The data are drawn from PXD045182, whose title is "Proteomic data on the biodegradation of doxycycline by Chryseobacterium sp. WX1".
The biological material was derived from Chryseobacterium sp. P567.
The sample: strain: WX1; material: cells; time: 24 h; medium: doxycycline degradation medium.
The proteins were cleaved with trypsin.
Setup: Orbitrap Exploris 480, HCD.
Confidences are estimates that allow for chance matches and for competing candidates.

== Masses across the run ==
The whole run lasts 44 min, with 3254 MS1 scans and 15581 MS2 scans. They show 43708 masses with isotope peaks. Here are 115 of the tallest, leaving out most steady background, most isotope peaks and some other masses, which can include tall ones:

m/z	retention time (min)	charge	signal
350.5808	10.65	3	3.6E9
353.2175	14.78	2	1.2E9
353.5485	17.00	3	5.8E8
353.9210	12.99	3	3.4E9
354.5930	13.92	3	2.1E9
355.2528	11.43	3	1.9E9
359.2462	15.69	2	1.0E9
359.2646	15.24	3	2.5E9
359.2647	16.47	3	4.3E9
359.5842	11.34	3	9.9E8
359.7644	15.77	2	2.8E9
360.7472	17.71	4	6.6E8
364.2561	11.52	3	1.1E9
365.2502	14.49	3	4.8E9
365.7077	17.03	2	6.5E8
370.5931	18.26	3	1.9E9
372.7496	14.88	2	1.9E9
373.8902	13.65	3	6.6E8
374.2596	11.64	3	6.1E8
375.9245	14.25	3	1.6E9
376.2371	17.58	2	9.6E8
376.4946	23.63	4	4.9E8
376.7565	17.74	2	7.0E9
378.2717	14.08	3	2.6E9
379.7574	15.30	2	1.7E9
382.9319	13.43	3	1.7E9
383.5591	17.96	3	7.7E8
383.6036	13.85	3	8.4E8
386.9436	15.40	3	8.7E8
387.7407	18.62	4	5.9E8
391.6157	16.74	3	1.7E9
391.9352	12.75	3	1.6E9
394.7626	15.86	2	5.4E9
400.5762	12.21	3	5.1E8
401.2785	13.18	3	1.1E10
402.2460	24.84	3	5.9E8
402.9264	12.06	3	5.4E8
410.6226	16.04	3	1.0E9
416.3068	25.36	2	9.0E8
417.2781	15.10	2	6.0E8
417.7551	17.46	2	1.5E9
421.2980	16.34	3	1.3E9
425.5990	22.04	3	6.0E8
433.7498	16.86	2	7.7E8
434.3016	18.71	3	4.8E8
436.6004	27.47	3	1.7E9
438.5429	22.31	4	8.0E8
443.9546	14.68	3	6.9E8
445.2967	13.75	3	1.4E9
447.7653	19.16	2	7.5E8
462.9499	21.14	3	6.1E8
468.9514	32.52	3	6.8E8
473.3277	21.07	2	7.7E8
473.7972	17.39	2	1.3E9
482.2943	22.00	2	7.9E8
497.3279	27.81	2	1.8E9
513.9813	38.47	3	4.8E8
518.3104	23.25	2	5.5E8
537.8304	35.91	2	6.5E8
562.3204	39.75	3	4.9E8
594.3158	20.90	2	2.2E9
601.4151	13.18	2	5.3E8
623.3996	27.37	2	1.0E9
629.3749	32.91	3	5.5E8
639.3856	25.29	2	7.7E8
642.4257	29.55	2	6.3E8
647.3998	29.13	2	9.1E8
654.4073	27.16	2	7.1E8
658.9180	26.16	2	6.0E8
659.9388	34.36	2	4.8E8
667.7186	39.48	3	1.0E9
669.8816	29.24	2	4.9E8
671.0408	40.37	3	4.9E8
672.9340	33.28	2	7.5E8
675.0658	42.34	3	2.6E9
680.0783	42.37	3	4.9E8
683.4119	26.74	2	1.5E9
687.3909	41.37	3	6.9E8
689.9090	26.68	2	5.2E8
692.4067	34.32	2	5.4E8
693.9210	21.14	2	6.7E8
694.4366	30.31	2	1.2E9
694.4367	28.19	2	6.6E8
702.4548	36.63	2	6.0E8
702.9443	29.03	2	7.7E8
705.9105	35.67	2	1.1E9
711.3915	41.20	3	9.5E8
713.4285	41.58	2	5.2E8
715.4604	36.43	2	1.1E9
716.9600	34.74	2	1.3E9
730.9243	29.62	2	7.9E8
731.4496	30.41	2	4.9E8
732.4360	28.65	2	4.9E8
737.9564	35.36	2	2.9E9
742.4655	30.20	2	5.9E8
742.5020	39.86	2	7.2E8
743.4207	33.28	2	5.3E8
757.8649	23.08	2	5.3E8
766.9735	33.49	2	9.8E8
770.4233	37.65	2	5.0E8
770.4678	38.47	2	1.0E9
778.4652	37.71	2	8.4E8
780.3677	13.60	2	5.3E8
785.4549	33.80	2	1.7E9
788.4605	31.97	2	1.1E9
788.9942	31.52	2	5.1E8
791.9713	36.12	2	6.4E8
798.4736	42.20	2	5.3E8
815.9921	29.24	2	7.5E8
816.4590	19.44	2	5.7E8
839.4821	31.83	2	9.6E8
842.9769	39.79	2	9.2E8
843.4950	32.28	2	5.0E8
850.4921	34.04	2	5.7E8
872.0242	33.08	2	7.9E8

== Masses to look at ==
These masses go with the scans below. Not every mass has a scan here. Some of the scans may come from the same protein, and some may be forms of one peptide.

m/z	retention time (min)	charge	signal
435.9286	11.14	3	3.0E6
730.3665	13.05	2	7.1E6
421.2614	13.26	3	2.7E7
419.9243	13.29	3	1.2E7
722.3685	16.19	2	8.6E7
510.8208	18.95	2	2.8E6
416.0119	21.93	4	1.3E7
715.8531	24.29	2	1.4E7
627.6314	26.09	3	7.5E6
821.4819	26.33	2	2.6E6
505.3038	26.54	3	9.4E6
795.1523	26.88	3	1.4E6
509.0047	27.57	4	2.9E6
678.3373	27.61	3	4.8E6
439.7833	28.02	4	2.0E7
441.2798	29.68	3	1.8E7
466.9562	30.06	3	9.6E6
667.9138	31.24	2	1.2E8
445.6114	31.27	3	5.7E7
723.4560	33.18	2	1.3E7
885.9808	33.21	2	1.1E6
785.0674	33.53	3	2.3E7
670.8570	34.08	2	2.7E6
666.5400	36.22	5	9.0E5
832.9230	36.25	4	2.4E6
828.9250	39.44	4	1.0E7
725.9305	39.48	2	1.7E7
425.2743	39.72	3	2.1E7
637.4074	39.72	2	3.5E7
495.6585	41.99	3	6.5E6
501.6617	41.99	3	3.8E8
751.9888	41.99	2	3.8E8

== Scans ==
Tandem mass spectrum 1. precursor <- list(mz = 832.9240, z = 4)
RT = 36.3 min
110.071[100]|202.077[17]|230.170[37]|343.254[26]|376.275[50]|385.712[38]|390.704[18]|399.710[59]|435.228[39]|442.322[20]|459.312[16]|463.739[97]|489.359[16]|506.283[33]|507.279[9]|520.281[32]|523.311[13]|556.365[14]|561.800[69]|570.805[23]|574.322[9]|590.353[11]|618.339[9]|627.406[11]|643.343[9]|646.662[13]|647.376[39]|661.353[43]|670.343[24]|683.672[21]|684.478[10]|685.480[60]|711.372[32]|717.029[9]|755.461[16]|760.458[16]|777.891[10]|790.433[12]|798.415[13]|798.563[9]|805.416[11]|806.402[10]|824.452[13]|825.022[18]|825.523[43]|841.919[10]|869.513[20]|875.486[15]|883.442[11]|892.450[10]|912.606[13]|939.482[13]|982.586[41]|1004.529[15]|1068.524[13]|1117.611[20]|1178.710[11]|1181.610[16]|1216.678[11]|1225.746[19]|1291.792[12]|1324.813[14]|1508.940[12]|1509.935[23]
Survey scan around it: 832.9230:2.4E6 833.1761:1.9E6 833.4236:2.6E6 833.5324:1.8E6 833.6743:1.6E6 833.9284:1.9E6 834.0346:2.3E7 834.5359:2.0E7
Best candidate: (+229.16)-IC(+57.02)ASHAGLTLGEDGATHQVLEDIGMM(+15.99)K(+229.16)
P(correct): 0.95
Explained peaks:
* 110.071 = immonium H
* 230.170 = intact tag
* 343.254 = b1
* 376.275 = y1
* 390.704 = b5-H2O++
* 399.710 = b5++
* 435.228 = b6++
* 459.312 = y2-CH4SO
* 463.739 = b7++
* 506.283 = y2-NH3
* 520.281 = b8++
* 523.311 = y2
* 561.800 = b9-H2O++
* 570.805 = b9++
* 574.322 = b3
* 590.353 = y3-CH4SO
* 618.339 = b10-H2O++
* 643.343 = b4-H2O
* 647.376 = y4-CH4SO
* 661.353 = b4
* 683.672 = b18+++
* 711.372 = y4
* 760.458 = y5-CH4SO
* 777.891 = b13++
* 798.415 = b5
* 806.402 = b14++
* 824.452 = y5
* 841.919 = b15++
* 875.486 = y6-CH4SO
* 883.442 = b16-H2O++
* 892.450 = b16++
* 939.482 = y6
* 1004.529 = y7-CH4SO
* 1068.524 = y7
* 1117.611 = y8-CH4SO
* 1181.610 = y8
* 1216.678 = y9-CH4SO

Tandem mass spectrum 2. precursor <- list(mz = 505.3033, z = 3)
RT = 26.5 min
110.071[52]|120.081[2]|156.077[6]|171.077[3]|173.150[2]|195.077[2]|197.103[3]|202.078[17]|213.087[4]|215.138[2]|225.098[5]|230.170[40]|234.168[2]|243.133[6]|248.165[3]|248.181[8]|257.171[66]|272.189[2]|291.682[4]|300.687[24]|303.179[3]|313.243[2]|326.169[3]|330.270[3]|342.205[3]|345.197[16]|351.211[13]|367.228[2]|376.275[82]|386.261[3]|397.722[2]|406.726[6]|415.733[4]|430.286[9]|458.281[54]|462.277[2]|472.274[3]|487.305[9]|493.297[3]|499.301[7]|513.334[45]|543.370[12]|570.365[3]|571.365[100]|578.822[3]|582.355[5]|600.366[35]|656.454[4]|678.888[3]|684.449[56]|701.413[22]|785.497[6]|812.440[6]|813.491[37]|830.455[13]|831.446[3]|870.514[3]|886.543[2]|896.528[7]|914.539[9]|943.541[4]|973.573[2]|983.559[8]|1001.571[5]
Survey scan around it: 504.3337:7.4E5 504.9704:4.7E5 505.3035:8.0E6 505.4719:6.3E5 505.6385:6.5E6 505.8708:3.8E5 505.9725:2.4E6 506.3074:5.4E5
Best candidate: (+229.16)-DLILETSHK(+229.16)
P(correct): 0.99
Explained peaks:
* 110.071 = immonium H
* 197.103 = SH-CO internal
* 215.138 = LE-CO internal
* 225.098 = SH internal
* 230.170 = intact tag
* 243.133 = LE internal
* 257.171 = y2++
* 291.682 = y3-H2O++
* 300.687 = y3++
* 342.205 = y4-H2O++
* 345.197 = b1
* 351.211 = y4++
* 376.275 = y1
* 406.726 = y5-H2O++
* 415.733 = y5++
* 430.286 = a2
* 458.281 = b2
* 472.274 = y6++
* 499.301 = parent-H2O+++
* 513.334 = y2
* 543.370 = a3
* 571.365 = b3
* 582.355 = y3-H2O
* 600.366 = y3
* 656.454 = a4
* 684.449 = b4
* 701.413 = y4
* 785.497 = a5
* 812.440 = y5-H2O
* 813.491 = b5
* 830.455 = y5
* 886.543 = a6
* 896.528 = b6-H2O
* 914.539 = b6
* 943.541 = y6
* 973.573 = a7
* 983.559 = b7-H2O
* 1001.571 = b7

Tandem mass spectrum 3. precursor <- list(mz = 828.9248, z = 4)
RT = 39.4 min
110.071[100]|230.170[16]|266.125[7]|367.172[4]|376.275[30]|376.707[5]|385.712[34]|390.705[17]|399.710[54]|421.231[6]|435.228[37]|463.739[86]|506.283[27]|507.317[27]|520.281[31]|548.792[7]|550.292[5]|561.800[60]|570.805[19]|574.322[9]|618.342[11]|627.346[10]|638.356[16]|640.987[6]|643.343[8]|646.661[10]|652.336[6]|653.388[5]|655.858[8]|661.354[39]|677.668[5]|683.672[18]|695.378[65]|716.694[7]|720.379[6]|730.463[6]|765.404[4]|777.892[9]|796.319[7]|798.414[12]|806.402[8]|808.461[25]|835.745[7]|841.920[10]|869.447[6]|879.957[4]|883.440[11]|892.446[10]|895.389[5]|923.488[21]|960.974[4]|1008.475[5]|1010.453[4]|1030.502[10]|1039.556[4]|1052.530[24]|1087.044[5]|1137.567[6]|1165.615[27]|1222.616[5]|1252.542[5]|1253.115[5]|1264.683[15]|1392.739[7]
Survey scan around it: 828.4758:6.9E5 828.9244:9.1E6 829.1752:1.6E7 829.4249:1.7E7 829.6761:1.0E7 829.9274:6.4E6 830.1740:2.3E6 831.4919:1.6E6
Compared with scan 1, this peptide measures about 16.00 Da lighter. Shared peaks include that scan's b8++, b9++, b13++, b14++, b15++, b16++, b18+++ and y1. Shifted by that mass: that scan's y2 to 507.317, y4 to 695.378, y5 to 808.461, y6 to 923.488, y7 to 1052.530.
Best candidate: (+229.16)-IC(+57.02)ASHAGLTLGEDGATHQVLEDIGMMK(+229.16)
P(correct): 0.99
Explained peaks:
* 110.071 = immonium H
* 230.170 = intact tag
* 266.125 = HQ internal
* 367.172 = THQ internal
* 376.275 = y1
* 390.705 = b5-H2O++
* 399.710 = b5++
* 435.228 = b6++
* 463.739 = b7++
* 507.317 = y2
* 520.281 = b8++
* 561.800 = b9-H2O++
* 570.805 = b9++
* 574.322 = b3
* 618.342 = b10-H2O++
* 627.346 = b10++
* 638.356 = y3
* 640.987 = b17+++
* 643.343 = b4-H2O
* 655.858 = b11++
* 661.354 = b4
* 683.672 = b18+++
* 695.378 = y4
* 716.694 = b19+++
* 720.379 = b12++
* 765.404 = y11++
* 777.892 = b13++
* 798.414 = b5
* 806.402 = b14++
* 808.461 = y5
* 835.745 = b22+++
* 841.920 = b15++
* 869.447 = b6
* 879.957 = y14++
* 883.440 = b16-H2O++
* 892.446 = b16++
* 923.488 = y6
* 960.974 = b17++
* 1030.502 = y17++
* 1039.556 = b8
* 1052.530 = y7
* 1087.044 = y18++
* 1137.567 = y19++
* 1165.615 = y8
* 1222.616 = y21++
* 1253.115 = b22++
* 1264.683 = y9
* 1392.739 = y10

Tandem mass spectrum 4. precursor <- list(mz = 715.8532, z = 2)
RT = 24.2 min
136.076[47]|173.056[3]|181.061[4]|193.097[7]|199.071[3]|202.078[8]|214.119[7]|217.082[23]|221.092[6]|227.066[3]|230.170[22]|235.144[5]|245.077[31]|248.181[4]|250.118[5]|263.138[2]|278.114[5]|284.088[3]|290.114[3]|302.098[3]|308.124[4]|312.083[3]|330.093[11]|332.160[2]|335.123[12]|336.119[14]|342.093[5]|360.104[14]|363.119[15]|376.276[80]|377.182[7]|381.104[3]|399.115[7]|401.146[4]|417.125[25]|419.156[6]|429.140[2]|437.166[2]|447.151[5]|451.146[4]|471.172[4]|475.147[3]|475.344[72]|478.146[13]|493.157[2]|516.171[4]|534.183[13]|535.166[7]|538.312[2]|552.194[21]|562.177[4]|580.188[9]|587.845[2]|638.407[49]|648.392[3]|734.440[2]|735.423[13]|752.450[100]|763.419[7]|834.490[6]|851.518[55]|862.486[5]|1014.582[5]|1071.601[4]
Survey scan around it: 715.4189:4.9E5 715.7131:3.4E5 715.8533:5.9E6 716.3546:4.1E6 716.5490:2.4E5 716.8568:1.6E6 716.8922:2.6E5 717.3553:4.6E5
Best candidate: DEDGYVNYVK(+229.16)
P(correct): 0.99
Explained peaks:
* 136.076 = immonium Y
* 173.056 = DG internal
* 193.097 = GY-CO internal
* 214.119 = VN internal
* 217.082 = a2
* 221.092 = GY internal
* 227.066 = b2-H2O
* 230.170 = intact tag
* 235.144 = YV-CO internal
* 245.077 = b2
* 250.118 = NY-CO internal
* 263.138 = YV internal
* 278.114 = NY internal
* 284.088 = EDG-H2O internal
* 302.098 = EDG internal
* 336.119 = DGY internal
* 342.093 = b3-H2O
* 360.104 = b3
* 376.276 = y1
* 377.182 = YVN internal
* 399.115 = b4-H2O
* 417.125 = b4
* 475.344 = y2
* 552.194 = a5
* 562.177 = b5-H2O
* 580.188 = b5
* 638.407 = y3
* 734.440 = y4-H2O
* 735.423 = y4-NH3
* 752.450 = y4
* 834.490 = y5-NH3
* 851.518 = y5
* 1014.582 = y6
* 1071.601 = y7

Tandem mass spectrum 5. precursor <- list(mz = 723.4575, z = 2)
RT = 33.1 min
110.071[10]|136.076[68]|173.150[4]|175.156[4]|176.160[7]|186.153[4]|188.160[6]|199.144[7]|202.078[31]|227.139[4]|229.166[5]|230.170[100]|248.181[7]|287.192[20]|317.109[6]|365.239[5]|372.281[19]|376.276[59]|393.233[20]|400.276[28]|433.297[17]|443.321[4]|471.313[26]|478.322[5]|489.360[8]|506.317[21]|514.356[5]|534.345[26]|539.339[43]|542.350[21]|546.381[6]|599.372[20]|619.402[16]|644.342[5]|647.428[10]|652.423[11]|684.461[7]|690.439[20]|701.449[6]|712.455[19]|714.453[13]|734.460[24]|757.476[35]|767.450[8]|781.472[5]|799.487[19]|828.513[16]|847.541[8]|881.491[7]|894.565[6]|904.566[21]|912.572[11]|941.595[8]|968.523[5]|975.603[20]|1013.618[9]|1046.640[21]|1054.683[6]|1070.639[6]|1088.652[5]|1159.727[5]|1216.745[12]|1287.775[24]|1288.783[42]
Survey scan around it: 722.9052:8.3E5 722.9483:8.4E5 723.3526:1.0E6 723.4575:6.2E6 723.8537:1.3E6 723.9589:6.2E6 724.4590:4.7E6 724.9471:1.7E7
Best candidate: (+229.16)-GLAAGLSITGK(+229.16)
P(correct): 0.50
Lower-ranked matches: (+229.16)-GIAAGLSITGK(+229.16), 0.50
I/L variants: identical fragment masses.
Explained peaks under the best match:
* 230.170 = intact tag
* 287.192 = b1
* 372.281 = a2
* 376.276 = y1
* 400.276 = b2
* 433.297 = y2
* 443.321 = a3
* 471.313 = b3
* 514.356 = a4
* 534.345 = y3
* 542.350 = b4
* 599.372 = b5
* 647.428 = y4
* 684.461 = a6
* 712.455 = b6
* 714.453 = parent-H2O++
* 734.460 = y5
* 781.472 = b7-H2O
* 799.487 = b7
* 847.541 = y6
* 894.565 = b8-H2O
* 904.566 = y7
* 912.572 = b8
* 975.603 = y8
* 1013.618 = b9
* 1046.640 = y9
* 1070.639 = b10
* 1159.727 = y10

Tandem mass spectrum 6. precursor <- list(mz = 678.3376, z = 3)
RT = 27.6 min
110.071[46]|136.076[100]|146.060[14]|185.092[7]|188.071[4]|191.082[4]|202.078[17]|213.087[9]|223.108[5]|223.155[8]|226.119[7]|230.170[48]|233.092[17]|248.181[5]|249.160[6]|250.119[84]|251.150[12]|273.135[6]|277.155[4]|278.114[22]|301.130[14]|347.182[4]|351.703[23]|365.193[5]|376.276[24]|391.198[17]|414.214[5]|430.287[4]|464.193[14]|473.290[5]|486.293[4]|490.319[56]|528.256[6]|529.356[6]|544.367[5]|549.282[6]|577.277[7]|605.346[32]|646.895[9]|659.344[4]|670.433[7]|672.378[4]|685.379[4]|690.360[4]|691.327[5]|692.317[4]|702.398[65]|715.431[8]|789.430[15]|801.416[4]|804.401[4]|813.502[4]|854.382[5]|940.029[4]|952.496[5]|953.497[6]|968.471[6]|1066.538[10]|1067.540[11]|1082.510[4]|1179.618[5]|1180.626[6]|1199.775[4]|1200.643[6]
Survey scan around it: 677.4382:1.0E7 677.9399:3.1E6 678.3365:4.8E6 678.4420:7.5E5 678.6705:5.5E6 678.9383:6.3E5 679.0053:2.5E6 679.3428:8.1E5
Best candidate: NYLYYHLNYSPDNK(+229.16)
P(correct): 0.99
Explained peaks:
* 110.071 = immonium H
* 136.076 = immonium Y
* 185.092 = SP internal
* 213.087 = PD internal
* 223.155 = HL-CO internal
* 230.170 = intact tag
* 249.160 = YL-CO internal
* 250.119 = a2
* 251.150 = HL internal
* 273.135 = YH-CO internal
* 277.155 = YL internal
* 278.114 = b2
* 301.130 = YH internal
* 351.703 = y4++
* 365.193 = HLN internal
* 376.276 = y1
* 391.198 = b3
* 414.214 = YHL internal
* 464.193 = YYH internal
* 473.290 = y2-NH3
* 490.319 = y2
* 528.256 = YHLN internal
* 577.277 = LYYH internal
* 605.346 = y3
* 685.379 = y4-NH3
* 702.398 = y4
* 789.430 = y5
* 854.382 = b6
* 952.496 = y6
* 953.497 = y6 M+1
* 1066.538 = y7
* 1067.540 = y7 M+1
* 1179.618 = y8
* 1180.626 = y8 M+1

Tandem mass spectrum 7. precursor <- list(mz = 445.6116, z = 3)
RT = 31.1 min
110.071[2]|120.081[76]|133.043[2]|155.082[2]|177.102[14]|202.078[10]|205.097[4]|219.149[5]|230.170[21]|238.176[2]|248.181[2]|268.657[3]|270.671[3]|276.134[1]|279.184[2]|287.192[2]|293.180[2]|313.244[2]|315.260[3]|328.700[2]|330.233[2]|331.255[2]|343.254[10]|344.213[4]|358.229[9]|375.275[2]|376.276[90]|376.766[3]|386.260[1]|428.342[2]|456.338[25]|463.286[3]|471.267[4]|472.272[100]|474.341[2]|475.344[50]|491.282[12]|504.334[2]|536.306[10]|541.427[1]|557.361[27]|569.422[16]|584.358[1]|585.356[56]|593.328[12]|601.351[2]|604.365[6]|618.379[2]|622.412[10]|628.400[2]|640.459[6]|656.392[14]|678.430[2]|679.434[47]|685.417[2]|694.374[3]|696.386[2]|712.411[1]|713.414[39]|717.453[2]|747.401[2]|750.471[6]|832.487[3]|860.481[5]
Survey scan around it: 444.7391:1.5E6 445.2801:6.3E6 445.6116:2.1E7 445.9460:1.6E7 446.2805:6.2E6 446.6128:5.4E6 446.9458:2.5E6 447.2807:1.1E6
Best candidate: (+229.16)-GANIAGFVK(+229.16)
P(correct): 0.99
Explained peaks:
* 120.081 = immonium F
* 177.102 = GF-CO internal
* 205.097 = GF internal
* 230.170 = intact tag
* 238.176 = y2++
* 276.134 = AGF internal
* 287.192 = b1
* 330.233 = a2
* 358.229 = b2
* 376.276 = y1
* 472.272 = b3
* 475.344 = y2
* 557.361 = a4
* 585.356 = b4
* 622.412 = y3
* 628.400 = a5
* 656.392 = b5
* 679.434 = y4
* 685.417 = a6
* 696.386 = b6-NH3
* 713.414 = b6
* 750.471 = y5
* 832.487 = a7
* 860.481 = b7

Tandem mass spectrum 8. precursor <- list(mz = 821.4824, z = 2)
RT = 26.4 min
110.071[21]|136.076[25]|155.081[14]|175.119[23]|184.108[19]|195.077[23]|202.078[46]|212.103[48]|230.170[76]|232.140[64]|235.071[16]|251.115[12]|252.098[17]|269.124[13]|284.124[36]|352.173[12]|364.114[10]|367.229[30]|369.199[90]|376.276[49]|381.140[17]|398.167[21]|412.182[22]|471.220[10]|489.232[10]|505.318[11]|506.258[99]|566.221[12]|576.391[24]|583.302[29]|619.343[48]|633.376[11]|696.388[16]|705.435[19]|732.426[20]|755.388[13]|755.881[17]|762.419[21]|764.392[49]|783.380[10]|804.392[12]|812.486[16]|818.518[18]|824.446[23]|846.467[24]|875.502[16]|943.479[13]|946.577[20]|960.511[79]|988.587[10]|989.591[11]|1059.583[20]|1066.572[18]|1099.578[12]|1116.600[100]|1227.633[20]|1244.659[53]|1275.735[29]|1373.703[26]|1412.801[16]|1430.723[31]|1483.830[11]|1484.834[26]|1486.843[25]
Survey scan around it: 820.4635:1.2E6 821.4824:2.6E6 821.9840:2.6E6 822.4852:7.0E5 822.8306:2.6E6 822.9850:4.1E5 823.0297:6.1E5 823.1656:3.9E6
Best candidate: (+229.16)-HSEIQLESLK(+229.16)
P(correct): 0.99
Explained peaks:
* 110.071 = immonium H
* 230.170 = intact tag
* 367.229 = b1
* 376.276 = y1
* 576.391 = y3
* 583.302 = b3
* 696.388 = b4
* 705.435 = y4
* 818.518 = y5
* 824.446 = b5
* 946.577 = y6
* 1066.572 = b7
* 1275.735 = y9

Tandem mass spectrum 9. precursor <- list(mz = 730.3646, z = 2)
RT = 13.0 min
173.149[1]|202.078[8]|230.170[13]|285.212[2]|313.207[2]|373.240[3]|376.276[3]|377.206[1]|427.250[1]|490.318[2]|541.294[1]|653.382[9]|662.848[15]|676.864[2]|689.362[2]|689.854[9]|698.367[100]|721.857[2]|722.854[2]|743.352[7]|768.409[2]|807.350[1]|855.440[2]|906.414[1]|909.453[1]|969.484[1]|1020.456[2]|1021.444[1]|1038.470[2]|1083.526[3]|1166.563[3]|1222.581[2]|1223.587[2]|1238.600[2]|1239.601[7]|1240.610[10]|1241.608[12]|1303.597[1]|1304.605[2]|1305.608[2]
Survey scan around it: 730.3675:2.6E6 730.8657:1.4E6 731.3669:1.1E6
Best candidate: (+229.16)-M(+15.99)NNSDYNK(+229.16)
P(correct): 0.90
Explained peaks:
* 230.170 = intact tag
* 376.276 = y1
* 377.206 = b1
* 427.250 = b2-CH4SO
* 490.318 = y2
* 541.294 = b3-CH4SO
* 653.382 = y3
* 698.367 = parent-CH4SO++
* 721.857 = parent-NH3++
* 743.352 = b5-CH4SO
* 768.409 = y4
* 807.350 = b5
* 855.440 = y5
* 906.414 = b6-CH4SO
* 969.484 = y6
* 1020.456 = b7-CH4SO
* 1083.526 = y7

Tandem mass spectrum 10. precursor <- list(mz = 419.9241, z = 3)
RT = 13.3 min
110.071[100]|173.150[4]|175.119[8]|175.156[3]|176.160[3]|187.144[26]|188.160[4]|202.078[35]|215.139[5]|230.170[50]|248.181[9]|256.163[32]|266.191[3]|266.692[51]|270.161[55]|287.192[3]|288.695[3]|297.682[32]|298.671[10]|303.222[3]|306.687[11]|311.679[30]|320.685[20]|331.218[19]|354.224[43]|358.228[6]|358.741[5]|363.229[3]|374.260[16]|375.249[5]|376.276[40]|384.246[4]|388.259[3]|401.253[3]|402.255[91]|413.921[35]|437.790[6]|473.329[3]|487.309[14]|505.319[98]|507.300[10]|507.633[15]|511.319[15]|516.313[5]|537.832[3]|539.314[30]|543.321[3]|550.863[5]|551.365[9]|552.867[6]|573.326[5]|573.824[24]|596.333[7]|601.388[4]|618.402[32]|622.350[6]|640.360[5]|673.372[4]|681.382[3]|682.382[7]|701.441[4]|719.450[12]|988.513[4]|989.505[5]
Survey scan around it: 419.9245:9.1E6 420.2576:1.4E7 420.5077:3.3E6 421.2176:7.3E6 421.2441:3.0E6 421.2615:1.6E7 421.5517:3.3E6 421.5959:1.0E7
Best candidate: (+229.16)-TAHTIQ(+0.98)K(+229.16)
P(correct): 0.99
Explained peaks:
* 110.071 = immonium H
* 187.144 = TI-CO internal
* 215.139 = TI internal
* 230.170 = intact tag
* 270.161 = b3++
* 303.222 = a1
* 311.679 = b4-H2O++
* 320.685 = b4++
* 331.218 = b1
* 374.260 = a2
* 376.276 = y1
* 384.246 = b2-H2O
* 402.255 = b2
* 413.921 = parent-H2O+++
* 487.309 = y2-H2O
* 505.319 = y2
* 511.319 = a3
* 539.314 = b3
* 618.402 = y3
* 622.350 = b4-H2O
* 640.360 = b4
* 701.441 = y4-H2O
* 719.450 = y4

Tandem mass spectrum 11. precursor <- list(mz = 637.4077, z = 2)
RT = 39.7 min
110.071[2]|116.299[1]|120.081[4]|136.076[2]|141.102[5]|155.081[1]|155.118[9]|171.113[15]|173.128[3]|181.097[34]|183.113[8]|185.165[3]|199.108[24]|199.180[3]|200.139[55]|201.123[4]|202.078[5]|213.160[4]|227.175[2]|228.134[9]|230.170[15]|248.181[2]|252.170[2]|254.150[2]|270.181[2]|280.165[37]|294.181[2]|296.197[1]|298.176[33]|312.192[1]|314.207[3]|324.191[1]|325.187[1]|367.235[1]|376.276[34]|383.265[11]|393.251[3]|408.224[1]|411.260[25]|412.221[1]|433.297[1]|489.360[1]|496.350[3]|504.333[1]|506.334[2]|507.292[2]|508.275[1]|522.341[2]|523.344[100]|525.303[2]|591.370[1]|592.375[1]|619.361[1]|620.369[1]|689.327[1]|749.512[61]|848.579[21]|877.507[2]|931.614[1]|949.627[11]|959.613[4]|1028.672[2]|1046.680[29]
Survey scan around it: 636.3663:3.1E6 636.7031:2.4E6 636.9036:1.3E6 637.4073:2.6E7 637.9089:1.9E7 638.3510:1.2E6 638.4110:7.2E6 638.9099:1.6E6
Best candidate: NIPTVLIFK(+229.16)
P(correct): 0.99
Explained peaks:
* 120.081 = immonium F
* 171.113 = PT-CO internal
* 173.128 = TV-CO internal
* 181.097 = PT-H2O internal
* 183.113 = TV-H2O internal
* 185.165 = VL-CO internal
* 199.108 = PT internal
* 199.180 = LI-CO internal
* 200.139 = a2
* 201.123 = TV internal
* 213.160 = VL internal
* 227.175 = LI internal
* 228.134 = b2
* 230.170 = intact tag
* 280.165 = PTV-H2O internal
* 294.181 = IPT-H2O internal
* 296.197 = TVL-H2O internal
* 298.176 = PTV internal
* 312.192 = IPT internal
* 314.207 = TVL internal
* 325.187 = b3
* 376.276 = y1
* 408.224 = b4-H2O
* 411.260 = IPTV internal
* 507.292 = b5-H2O
* 508.275 = b5-NH3
* 523.344 = y2
* 525.303 = b5
* 749.512 = y4
* 848.579 = y5
* 931.614 = y6-H2O
* 949.627 = y6
* 1028.672 = y7-H2O
* 1046.680 = y7

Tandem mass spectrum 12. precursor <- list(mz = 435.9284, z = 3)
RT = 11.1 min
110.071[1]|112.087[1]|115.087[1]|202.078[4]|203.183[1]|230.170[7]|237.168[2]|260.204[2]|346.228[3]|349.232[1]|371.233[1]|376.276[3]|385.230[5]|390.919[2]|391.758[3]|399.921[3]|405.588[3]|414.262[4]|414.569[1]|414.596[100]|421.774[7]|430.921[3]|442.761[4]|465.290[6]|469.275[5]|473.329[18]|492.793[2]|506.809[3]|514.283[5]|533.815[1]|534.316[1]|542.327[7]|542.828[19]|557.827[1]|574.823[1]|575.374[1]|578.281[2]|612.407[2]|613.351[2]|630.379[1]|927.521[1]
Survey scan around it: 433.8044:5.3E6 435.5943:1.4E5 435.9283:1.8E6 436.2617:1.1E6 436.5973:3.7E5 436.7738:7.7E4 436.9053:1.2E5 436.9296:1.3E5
Best candidate: (+229.16)-M(+15.99)SNVRPK(+229.16)
P(correct): 0.99
Explained peaks:
* 112.087 = immonium R-NH3
* 230.170 = intact tag
* 237.168 = y2++
* 376.276 = y1
* 414.596 = parent-CH4SO+++
* 421.774 = y5++
* 465.290 = y6++
* 473.329 = y2
* 514.283 = b3-CH4SO
* 578.281 = b3
* 612.407 = y3-NH3
* 613.351 = b4-CH4SO

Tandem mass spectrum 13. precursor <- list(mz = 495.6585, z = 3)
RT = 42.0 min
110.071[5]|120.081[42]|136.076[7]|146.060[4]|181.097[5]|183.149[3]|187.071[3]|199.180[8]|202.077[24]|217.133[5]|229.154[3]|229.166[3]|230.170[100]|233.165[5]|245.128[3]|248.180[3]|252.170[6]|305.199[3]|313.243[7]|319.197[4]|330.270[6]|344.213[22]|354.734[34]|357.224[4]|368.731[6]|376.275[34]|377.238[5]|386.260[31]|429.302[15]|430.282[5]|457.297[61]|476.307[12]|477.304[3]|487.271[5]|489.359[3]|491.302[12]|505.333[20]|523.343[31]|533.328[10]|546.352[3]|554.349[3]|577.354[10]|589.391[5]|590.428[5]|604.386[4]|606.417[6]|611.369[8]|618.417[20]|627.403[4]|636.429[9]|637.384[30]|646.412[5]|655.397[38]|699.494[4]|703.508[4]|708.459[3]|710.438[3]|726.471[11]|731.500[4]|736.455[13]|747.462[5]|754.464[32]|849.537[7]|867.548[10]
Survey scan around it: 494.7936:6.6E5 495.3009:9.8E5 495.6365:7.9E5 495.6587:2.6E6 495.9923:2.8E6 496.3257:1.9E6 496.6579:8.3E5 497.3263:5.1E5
Best candidate: unidentified

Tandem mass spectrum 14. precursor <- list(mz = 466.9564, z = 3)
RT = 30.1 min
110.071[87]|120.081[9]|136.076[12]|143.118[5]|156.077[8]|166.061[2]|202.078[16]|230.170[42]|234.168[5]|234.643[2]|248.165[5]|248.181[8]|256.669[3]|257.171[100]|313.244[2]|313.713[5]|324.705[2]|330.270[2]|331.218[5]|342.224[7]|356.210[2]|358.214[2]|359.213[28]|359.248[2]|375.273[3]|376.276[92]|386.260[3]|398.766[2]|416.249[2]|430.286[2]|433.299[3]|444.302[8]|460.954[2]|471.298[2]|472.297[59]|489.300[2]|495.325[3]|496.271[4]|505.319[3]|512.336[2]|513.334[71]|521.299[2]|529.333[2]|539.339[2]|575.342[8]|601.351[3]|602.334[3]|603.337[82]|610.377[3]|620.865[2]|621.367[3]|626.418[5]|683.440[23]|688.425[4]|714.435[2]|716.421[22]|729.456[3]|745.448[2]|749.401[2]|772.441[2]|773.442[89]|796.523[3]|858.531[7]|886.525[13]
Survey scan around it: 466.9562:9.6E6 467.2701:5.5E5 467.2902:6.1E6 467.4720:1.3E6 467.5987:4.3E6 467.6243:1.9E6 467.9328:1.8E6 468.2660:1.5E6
Best candidate: (+229.16)-EIMIGIHK(+229.16)
P(correct): 0.99
Explained peaks:
* 110.071 = immonium H
* 230.170 = intact tag
* 257.171 = y2++
* 313.713 = y3++
* 331.218 = a1
* 342.224 = y4++
* 358.214 = IMI internal
* 359.213 = b1
* 359.248 = y1-NH3
* 376.276 = y1
* 398.766 = y5++
* 444.302 = a2
* 460.954 = parent-H2O+++
* 472.297 = b2
* 495.325 = y2-H2O
* 513.334 = y2
* 575.342 = a3
* 603.337 = b3
* 626.418 = y3
* 683.440 = y4
* 688.425 = a4
* 716.421 = b4
* 745.448 = a5
* 773.442 = b5
* 796.523 = y5
* 858.531 = a6
* 886.525 = b6

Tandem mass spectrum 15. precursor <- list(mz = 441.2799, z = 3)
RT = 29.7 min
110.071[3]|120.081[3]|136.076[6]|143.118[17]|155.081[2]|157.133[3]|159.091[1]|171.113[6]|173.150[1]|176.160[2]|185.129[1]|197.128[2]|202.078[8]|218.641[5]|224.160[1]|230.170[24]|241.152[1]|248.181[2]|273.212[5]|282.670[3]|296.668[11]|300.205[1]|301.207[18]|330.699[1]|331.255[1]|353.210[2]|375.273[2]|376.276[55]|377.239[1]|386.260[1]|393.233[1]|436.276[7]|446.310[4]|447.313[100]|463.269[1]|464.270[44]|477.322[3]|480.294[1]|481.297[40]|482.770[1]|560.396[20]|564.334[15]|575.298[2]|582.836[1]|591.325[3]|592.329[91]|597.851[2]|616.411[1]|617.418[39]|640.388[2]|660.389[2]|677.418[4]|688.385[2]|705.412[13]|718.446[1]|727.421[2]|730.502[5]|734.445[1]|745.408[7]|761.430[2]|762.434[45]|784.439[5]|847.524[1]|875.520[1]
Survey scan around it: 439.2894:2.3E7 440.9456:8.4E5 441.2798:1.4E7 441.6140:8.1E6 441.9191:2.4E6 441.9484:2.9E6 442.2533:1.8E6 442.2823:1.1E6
Best candidate: (+229.16)-AYQLGLAK(+229.16)
P(correct): 0.99
Explained peaks:
* 136.076 = immonium Y
* 143.118 = LG-CO internal
* 157.133 = LA-CO internal
* 171.113 = LG internal
* 185.129 = LA internal
* 224.160 = y2++
* 230.170 = intact tag
* 273.212 = a1
* 301.207 = b1
* 376.276 = y1
* 436.276 = a2
* 447.313 = y2
* 464.270 = b2
* 560.396 = y3
* 564.334 = a3
* 575.298 = b3-NH3
* 592.329 = b3
* 617.418 = y4
* 677.418 = a4
* 688.385 = b4-NH3
* 705.412 = b4
* 730.502 = y5
* 745.408 = b5-NH3
* 762.434 = b5
* 847.524 = a6
* 875.520 = b6

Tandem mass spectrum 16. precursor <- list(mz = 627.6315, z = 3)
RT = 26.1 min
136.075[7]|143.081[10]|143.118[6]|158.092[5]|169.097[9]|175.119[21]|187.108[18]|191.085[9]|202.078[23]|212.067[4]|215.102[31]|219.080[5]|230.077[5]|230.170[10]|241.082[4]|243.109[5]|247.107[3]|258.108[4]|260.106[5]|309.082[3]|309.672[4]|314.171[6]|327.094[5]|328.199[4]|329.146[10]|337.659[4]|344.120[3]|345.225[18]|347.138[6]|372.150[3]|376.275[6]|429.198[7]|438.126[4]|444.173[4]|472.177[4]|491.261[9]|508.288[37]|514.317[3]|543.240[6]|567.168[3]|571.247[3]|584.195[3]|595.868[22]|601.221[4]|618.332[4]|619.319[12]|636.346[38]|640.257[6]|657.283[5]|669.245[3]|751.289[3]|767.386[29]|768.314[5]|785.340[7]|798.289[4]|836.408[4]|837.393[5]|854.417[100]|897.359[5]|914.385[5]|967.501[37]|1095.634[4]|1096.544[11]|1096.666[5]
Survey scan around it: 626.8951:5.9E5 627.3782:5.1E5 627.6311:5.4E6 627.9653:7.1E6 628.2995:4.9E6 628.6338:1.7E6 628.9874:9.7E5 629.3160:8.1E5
Best candidate: VDVDNNQEISMQYGIR
P(correct): 0.99
Explained peaks:
* 136.075 = immonium Y
* 158.092 = y1-NH3
* 175.119 = y1
* 187.108 = a2
* 191.085 = SM-CO internal
* 215.102 = b2
* 219.080 = SM internal
* 230.077 = DN internal
* 243.109 = NQ internal
* 258.108 = QE internal
* 260.106 = MQ internal
* 314.171 = b3
* 328.199 = y3-NH3
* 329.146 = VDN internal
* 344.120 = DNN internal
* 345.225 = y3
* 347.138 = SMQ internal
* 372.150 = NQE internal
* 429.198 = b4
* 444.173 = DVDN internal
* 472.177 = DNNQ internal
* 491.261 = y4-NH3
* 508.288 = y4
* 543.240 = b5
* 619.319 = y5-NH3
* 636.346 = y5
* 640.257 = b6-NH3
* 657.283 = b6
* 767.386 = y6
* 768.314 = b7-NH3
* 785.340 = b7
* 836.408 = y7-H2O
* 837.393 = y7-NH3
* 854.417 = y7
* 897.359 = b8-NH3
* 914.385 = b8
* 967.501 = y8
* 1096.544 = y9

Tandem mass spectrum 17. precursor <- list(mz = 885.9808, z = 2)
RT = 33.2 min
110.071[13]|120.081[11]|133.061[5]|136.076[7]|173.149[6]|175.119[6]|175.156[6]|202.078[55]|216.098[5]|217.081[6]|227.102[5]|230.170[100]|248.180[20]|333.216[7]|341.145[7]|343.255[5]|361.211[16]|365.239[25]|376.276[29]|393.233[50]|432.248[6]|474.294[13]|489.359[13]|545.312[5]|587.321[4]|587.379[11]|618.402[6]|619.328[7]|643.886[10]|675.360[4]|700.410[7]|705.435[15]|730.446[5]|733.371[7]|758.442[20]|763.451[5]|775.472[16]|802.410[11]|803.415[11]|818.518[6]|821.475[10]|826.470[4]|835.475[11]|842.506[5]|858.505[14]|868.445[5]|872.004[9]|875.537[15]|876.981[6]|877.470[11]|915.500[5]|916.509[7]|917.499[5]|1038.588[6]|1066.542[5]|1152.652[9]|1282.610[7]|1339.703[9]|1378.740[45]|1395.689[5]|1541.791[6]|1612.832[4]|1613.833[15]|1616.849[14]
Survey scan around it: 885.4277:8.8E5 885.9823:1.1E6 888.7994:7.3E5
Best candidate: (+229.16)-YPENYGLSELK(+229.16)
P(correct): 0.90
Explained peaks:
* 136.076 = immonium Y
* 230.170 = intact tag
* 341.145 = PEN internal
* 365.239 = a1
* 376.276 = y1
* 393.233 = b1
* 489.359 = y2
* 618.402 = y3
* 619.328 = b3
* 705.435 = y4
* 733.371 = b4
* 818.518 = y5
* 858.505 = y6-NH3
* 875.537 = y6
* 876.981 = parent-H2O++
* 877.470 = parent-NH3++
* 1066.542 = b7
* 1152.652 = y8
* 1282.610 = b9
* 1378.740 = y10
* 1395.689 = b10

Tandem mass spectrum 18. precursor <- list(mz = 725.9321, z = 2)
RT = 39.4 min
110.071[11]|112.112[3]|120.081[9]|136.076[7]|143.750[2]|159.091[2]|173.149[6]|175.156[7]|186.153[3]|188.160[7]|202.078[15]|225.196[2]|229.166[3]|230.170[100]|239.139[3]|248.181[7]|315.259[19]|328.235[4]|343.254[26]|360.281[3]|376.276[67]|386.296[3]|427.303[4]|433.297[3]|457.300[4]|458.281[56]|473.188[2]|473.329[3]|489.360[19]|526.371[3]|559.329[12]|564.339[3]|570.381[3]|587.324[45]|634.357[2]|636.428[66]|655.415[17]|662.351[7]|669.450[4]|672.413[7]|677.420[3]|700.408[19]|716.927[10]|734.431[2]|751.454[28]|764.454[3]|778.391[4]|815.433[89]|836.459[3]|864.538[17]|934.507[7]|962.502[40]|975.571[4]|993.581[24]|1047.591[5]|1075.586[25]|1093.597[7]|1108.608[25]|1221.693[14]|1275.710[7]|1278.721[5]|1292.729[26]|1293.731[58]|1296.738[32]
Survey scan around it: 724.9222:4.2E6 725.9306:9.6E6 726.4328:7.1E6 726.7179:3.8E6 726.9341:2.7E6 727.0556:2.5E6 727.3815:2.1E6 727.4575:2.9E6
Best candidate: (+229.16)-LDEIDFIK(+229.16)
P(correct): 0.99
Explained peaks:
* 120.081 = immonium F
* 230.170 = intact tag
* 315.259 = a1
* 343.254 = b1
* 376.276 = y1
* 458.281 = b2
* 473.188 = DEID internal
* 489.360 = y2
* 559.329 = a3
* 587.324 = b3
* 636.428 = y3
* 672.413 = a4
* 700.408 = b4
* 716.927 = parent-H2O++
* 734.431 = y4-NH3
* 751.454 = y4
* 815.433 = b5
* 864.538 = y5
* 934.507 = a6
* 962.502 = b6
* 975.571 = y6-H2O
* 993.581 = y6
* 1047.591 = a7
* 1075.586 = b7
* 1108.608 = y7

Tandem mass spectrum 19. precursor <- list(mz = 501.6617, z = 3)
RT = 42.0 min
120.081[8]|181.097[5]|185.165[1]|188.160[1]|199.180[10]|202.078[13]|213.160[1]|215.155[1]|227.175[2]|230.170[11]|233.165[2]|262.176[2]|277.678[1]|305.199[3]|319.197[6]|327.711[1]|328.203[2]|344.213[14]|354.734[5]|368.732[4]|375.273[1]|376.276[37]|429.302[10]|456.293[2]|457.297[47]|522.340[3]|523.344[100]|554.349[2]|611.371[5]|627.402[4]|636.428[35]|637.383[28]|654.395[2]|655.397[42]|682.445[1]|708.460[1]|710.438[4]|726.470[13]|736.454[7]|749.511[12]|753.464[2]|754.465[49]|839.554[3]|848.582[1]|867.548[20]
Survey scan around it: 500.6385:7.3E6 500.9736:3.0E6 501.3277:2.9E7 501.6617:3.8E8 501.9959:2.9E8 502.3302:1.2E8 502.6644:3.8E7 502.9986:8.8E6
Compared with scan 11, the neutral mass is about 229.16 Da heavier. The peaks in common include that scan's y1, y2, y4 and y5. Shifted by that mass: scan 11's b2 to 457.297, b3 to 554.349, b5 to 754.465.
Best candidate: (+229.16)-NIPTVLIFK(+229.16)
P(correct): 0.99
Explained peaks:
* 120.081 = immonium F
* 185.165 = VL-CO internal
* 199.180 = LI-CO internal
* 213.160 = VL internal
* 227.175 = LI internal
* 230.170 = intact tag
* 262.176 = y2++
* 344.213 = b1
* 376.276 = y1
* 429.302 = a2
* 457.297 = b2
* 523.344 = y2
* 554.349 = b3
* 627.402 = a4
* 636.428 = y3
* 637.383 = b4-H2O
* 655.397 = b4
* 726.470 = a5
* 736.454 = b5-H2O
* 749.511 = y4
* 754.465 = b5
* 839.554 = a6
* 848.582 = y5
* 867.548 = b6

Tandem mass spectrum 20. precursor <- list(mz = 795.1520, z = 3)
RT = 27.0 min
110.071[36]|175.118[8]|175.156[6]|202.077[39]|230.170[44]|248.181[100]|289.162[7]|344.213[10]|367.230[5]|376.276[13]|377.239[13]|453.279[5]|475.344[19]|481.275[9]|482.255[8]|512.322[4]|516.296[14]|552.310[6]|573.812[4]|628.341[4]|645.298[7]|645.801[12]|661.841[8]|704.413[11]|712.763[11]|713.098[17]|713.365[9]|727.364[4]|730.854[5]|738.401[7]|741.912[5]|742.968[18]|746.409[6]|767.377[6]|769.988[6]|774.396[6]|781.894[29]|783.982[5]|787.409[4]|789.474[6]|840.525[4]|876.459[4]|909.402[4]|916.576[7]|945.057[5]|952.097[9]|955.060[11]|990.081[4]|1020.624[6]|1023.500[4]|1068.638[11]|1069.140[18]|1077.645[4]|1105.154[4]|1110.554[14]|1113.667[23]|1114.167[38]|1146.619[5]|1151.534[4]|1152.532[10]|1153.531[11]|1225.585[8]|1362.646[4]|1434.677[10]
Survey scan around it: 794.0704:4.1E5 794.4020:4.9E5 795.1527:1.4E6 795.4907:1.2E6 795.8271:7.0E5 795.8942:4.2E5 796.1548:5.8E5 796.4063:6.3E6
Best candidate: unknown

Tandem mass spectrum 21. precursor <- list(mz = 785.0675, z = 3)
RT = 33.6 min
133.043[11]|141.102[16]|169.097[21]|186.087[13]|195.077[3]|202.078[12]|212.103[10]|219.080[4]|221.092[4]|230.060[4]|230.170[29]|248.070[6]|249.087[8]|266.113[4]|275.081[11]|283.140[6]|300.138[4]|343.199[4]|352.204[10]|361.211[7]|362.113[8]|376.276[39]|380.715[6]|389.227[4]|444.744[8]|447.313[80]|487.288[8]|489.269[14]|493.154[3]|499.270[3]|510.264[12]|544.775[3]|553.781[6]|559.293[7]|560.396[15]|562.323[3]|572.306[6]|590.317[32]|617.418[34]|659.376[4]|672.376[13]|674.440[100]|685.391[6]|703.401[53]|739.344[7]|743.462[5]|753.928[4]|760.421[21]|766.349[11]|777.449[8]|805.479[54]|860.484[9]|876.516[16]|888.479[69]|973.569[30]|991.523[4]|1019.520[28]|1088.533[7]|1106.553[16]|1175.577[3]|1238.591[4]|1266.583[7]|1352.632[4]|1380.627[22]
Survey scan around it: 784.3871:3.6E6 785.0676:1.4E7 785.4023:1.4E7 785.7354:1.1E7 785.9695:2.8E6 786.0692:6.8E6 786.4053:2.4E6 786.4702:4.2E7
Best candidate: (+229.16)-MQTIGQMSC(+57.02)NPAMGGIAK(+229.16)
P(correct): 0.99
Explained peaks:
* 133.043 = immonium C(cam)
* 141.102 = PA-CO internal
* 169.097 = PA internal
* 186.087 = GQ internal
* 212.103 = NP internal
* 219.080 = MS internal
* 230.060 = SC(+57.02)-H2O internal
* 230.170 = intact tag
* 248.070 = SC(+57.02) internal
* 275.081 = C(+57.02)N internal
* 283.140 = NPA internal
* 300.138 = PAM internal
* 343.199 = QTI internal
* 361.211 = b1
* 362.113 = SC(+57.02)N internal
* 376.276 = y1
* 447.313 = y2
* 487.288 = y8++
* 489.269 = b2
* 493.154 = MSC(+57.02)N internal
* 560.396 = y3
* 562.323 = a3
* 572.306 = b3-H2O
* 590.317 = b3
* 617.418 = y4
* 674.440 = y5
* 685.391 = b4-H2O
* 703.401 = b4
* 760.421 = b5
* 805.479 = y6
* 860.484 = a6
* 876.516 = y7
* 888.479 = b6
* 973.569 = y8
* 991.523 = a7
* 1019.520 = b7
* 1088.533 = b8-H2O
* 1106.553 = b8
* 1238.591 = a9
* 1266.583 = b9
* 1352.632 = a10
* 1380.627 = b10

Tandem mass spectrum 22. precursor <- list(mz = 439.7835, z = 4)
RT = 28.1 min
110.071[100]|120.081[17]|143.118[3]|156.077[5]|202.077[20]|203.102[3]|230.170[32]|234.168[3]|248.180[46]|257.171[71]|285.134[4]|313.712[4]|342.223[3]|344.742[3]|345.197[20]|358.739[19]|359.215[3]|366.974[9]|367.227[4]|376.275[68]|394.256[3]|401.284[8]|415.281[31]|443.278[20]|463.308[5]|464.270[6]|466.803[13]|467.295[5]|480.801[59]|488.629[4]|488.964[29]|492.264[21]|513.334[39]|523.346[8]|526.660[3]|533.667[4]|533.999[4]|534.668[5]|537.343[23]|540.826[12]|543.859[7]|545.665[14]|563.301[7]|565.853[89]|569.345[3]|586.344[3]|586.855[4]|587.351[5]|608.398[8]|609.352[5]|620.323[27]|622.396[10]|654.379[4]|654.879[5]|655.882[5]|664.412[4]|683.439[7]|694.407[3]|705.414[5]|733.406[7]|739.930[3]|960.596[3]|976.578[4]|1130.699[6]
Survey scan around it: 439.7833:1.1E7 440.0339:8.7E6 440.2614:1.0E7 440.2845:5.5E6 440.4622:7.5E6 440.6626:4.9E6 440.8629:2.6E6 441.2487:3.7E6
Relative to scan 14, the neutral mass is about 357.26 Da heavier. Shared peaks include that scan's y1, y2, y2++, y3++, y4 and y4++. Shifted by that mass: scan 14's b3 to 960.596 (b4 here), b5 to 1130.699 (b6 here).
Best candidate: (+229.16)-K(+229.16)EIMIGIHK(+229.16)
P(correct): 0.99
Explained peaks:
* 110.071 = immonium H
* 230.170 = intact tag
* 257.171 = y2++
* 313.712 = y3++
* 342.223 = y4++
* 358.739 = b2++
* 376.275 = y1
* 415.281 = b3++
* 480.801 = b4++
* 513.334 = y2
* 537.343 = b5++
* 565.853 = b6++
* 622.396 = b7++
* 683.439 = y4
* 960.596 = b4
* 1130.699 = b6

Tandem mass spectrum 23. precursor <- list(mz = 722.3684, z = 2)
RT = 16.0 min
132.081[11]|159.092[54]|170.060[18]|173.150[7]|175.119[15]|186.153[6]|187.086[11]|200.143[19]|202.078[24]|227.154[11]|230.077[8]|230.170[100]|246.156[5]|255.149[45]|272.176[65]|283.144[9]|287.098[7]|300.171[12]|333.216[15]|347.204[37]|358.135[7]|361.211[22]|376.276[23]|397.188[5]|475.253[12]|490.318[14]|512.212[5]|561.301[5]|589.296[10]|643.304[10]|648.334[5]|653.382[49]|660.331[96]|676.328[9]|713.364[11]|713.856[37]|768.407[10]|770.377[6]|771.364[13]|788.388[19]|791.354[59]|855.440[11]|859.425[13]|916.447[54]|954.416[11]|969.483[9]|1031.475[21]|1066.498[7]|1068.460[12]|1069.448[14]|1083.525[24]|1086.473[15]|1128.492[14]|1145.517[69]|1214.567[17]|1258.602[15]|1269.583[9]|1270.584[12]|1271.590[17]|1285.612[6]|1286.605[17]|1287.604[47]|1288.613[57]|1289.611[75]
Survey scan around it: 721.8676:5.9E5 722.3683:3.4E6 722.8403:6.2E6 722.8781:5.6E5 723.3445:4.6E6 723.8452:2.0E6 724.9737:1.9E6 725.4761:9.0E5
Compared with scan 9, this peptide measures about 15.99 Da lighter. Recurring here: scan 9's y1, y2, y3, y4, y5, y6 and y7. Shifted by that mass: that scan's b1 to 361.211, b5 to 791.354.
Best candidate: (+229.16)-MNNSDYNK(+229.16)
P(correct): 0.99
Explained peaks:
* 230.170 = intact tag
* 333.216 = a1
* 361.211 = b1
* 376.276 = y1
* 475.253 = b2
* 490.318 = y2
* 561.301 = a3
* 589.296 = b3
* 648.334 = a4
* 653.382 = y3
* 676.328 = b4
* 713.364 = parent-H2O++
* 713.856 = parent-NH3++
* 768.407 = y4
* 791.354 = b5
* 855.440 = y5
* 954.416 = b6
* 969.483 = y6
* 1066.498 = y7-NH3
* 1068.460 = b7
* 1083.525 = y7

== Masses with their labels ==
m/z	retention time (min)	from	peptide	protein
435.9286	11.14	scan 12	(+229.16)-M(+15.99)SNVRPK(+229.16)	mnmG
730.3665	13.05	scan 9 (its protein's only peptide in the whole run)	(+229.16)-M(+15.99)NNSDYNK(+229.16)	Uncharacterized protein (A0AAD0YV16) (rests on one peptide)
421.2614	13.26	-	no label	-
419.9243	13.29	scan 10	(+229.16)-TAHTIQ(+0.98)K(+229.16)	a variant or close relative of histidine kinase (A0A411DTV1)
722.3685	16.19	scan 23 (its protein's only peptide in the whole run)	(+229.16)-MNNSDYNK(+229.16)	Uncharacterized protein (A0AAD0YV16) (rests on one peptide)
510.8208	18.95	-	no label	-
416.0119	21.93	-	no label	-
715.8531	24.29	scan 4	DEDGYVNYVK(+229.16)	Glutamate dehydrogenase (A0A411DRP5)
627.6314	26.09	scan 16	VDVDNNQEISMQYGIR	trxA
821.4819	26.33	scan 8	(+229.16)-HSEIQLESLK(+229.16)	histidine kinase (A0A411DTV1)
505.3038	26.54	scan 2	(+229.16)-DLILETSHK(+229.16)	histidine kinase (A0A411DTV1)
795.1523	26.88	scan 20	no label	-
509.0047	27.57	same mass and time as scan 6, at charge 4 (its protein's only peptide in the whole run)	NYLYYHLNYSPDNK(+229.16)	Thioredoxin family protein (A0A411DKZ0) (rests on one peptide)
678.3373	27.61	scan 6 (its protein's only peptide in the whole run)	NYLYYHLNYSPDNK(+229.16)	Thioredoxin family protein (A0A411DKZ0) (rests on one peptide)
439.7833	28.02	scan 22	(+229.16)-K(+229.16)EIMIGIHK(+229.16)	Glutamate dehydrogenase (A0A411DRP5)
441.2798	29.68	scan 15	(+229.16)-AYQLGLAK(+229.16)	mnmG
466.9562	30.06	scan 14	(+229.16)-EIMIGIHK(+229.16)	Glutamate dehydrogenase (A0A411DRP5)
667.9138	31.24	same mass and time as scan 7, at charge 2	(+229.16)-GANIAGFVK(+229.16)	Glutamate dehydrogenase (A0A411DRP5)
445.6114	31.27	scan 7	(+229.16)-GANIAGFVK(+229.16)	Glutamate dehydrogenase (A0A411DRP5)
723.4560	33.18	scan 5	(+229.16)-GLAAGLSITGK(+229.16) (I or L uncertain)	Transketolase family protein (A0A411DQ10)
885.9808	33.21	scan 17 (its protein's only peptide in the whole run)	(+229.16)-YPENYGLSELK(+229.16)	MoxR family ATPase (A0A411DJ11) (rests on one peptide)
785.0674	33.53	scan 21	(+229.16)-MQTIGQMSC(+57.02)NPAMGGIAK(+229.16)	mnmG
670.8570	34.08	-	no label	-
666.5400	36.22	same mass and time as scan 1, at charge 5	(+229.16)-IC(+57.02)ASHAGLTLGEDGATHQVLEDIGMM(+15.99)K(+229.16)	Transketolase family protein (A0A411DQ10)
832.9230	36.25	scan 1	(+229.16)-IC(+57.02)ASHAGLTLGEDGATHQVLEDIGMM(+15.99)K(+229.16)	Transketolase family protein (A0A411DQ10)
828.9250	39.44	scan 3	(+229.16)-IC(+57.02)ASHAGLTLGEDGATHQVLEDIGMMK(+229.16)	Transketolase family protein (A0A411DQ10)
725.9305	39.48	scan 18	(+229.16)-LDEIDFIK(+229.16)	mnmG
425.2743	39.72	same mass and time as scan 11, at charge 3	NIPTVLIFK(+229.16)	trxA
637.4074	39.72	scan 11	NIPTVLIFK(+229.16)	trxA
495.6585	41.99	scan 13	no label	-
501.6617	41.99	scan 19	(+229.16)-NIPTVLIFK(+229.16)	trxA
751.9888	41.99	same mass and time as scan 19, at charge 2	(+229.16)-NIPTVLIFK(+229.16)	trxA

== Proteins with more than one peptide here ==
- Scans 1, 3 and 5: 2 peptides of Transketolase family protein (EU348_15275, A0A411DQ10, Chryseobacterium indologenes). These scans cover residues 65-75 and 107-133 of its 314 residues.
- Scans 2, 8 and 10: 3 peptides of histidine kinase (EU348_04585, A0A411DTV1, Chryseobacterium indologenes) or of its close relatives.
- Scans 4, 7, 14 and 22: 4 peptides of Glutamate dehydrogenase (EU348_18330, A0A411DRP5, Chryseobacterium indologenes). These scans cover residues 407-415 and 423-441 of its 452 residues.
- Scans 11, 16 and 19: 2 peptides of Thioredoxin (trxA, A0A1Z3VXB4, Chryseobacterium indologenes). These scans cover residues 56-80 of its 105 residues.
- Scans 12, 15, 18 and 21: 4 peptides of tRNA uridine 5-carboxymethylaminomethyl modification enzyme MnmG (mnmG, A0A411DS71, Chryseobacterium indologenes). These scans cover residues 38-55, 450-457, 520-527 and 589-595 of its 620 residues.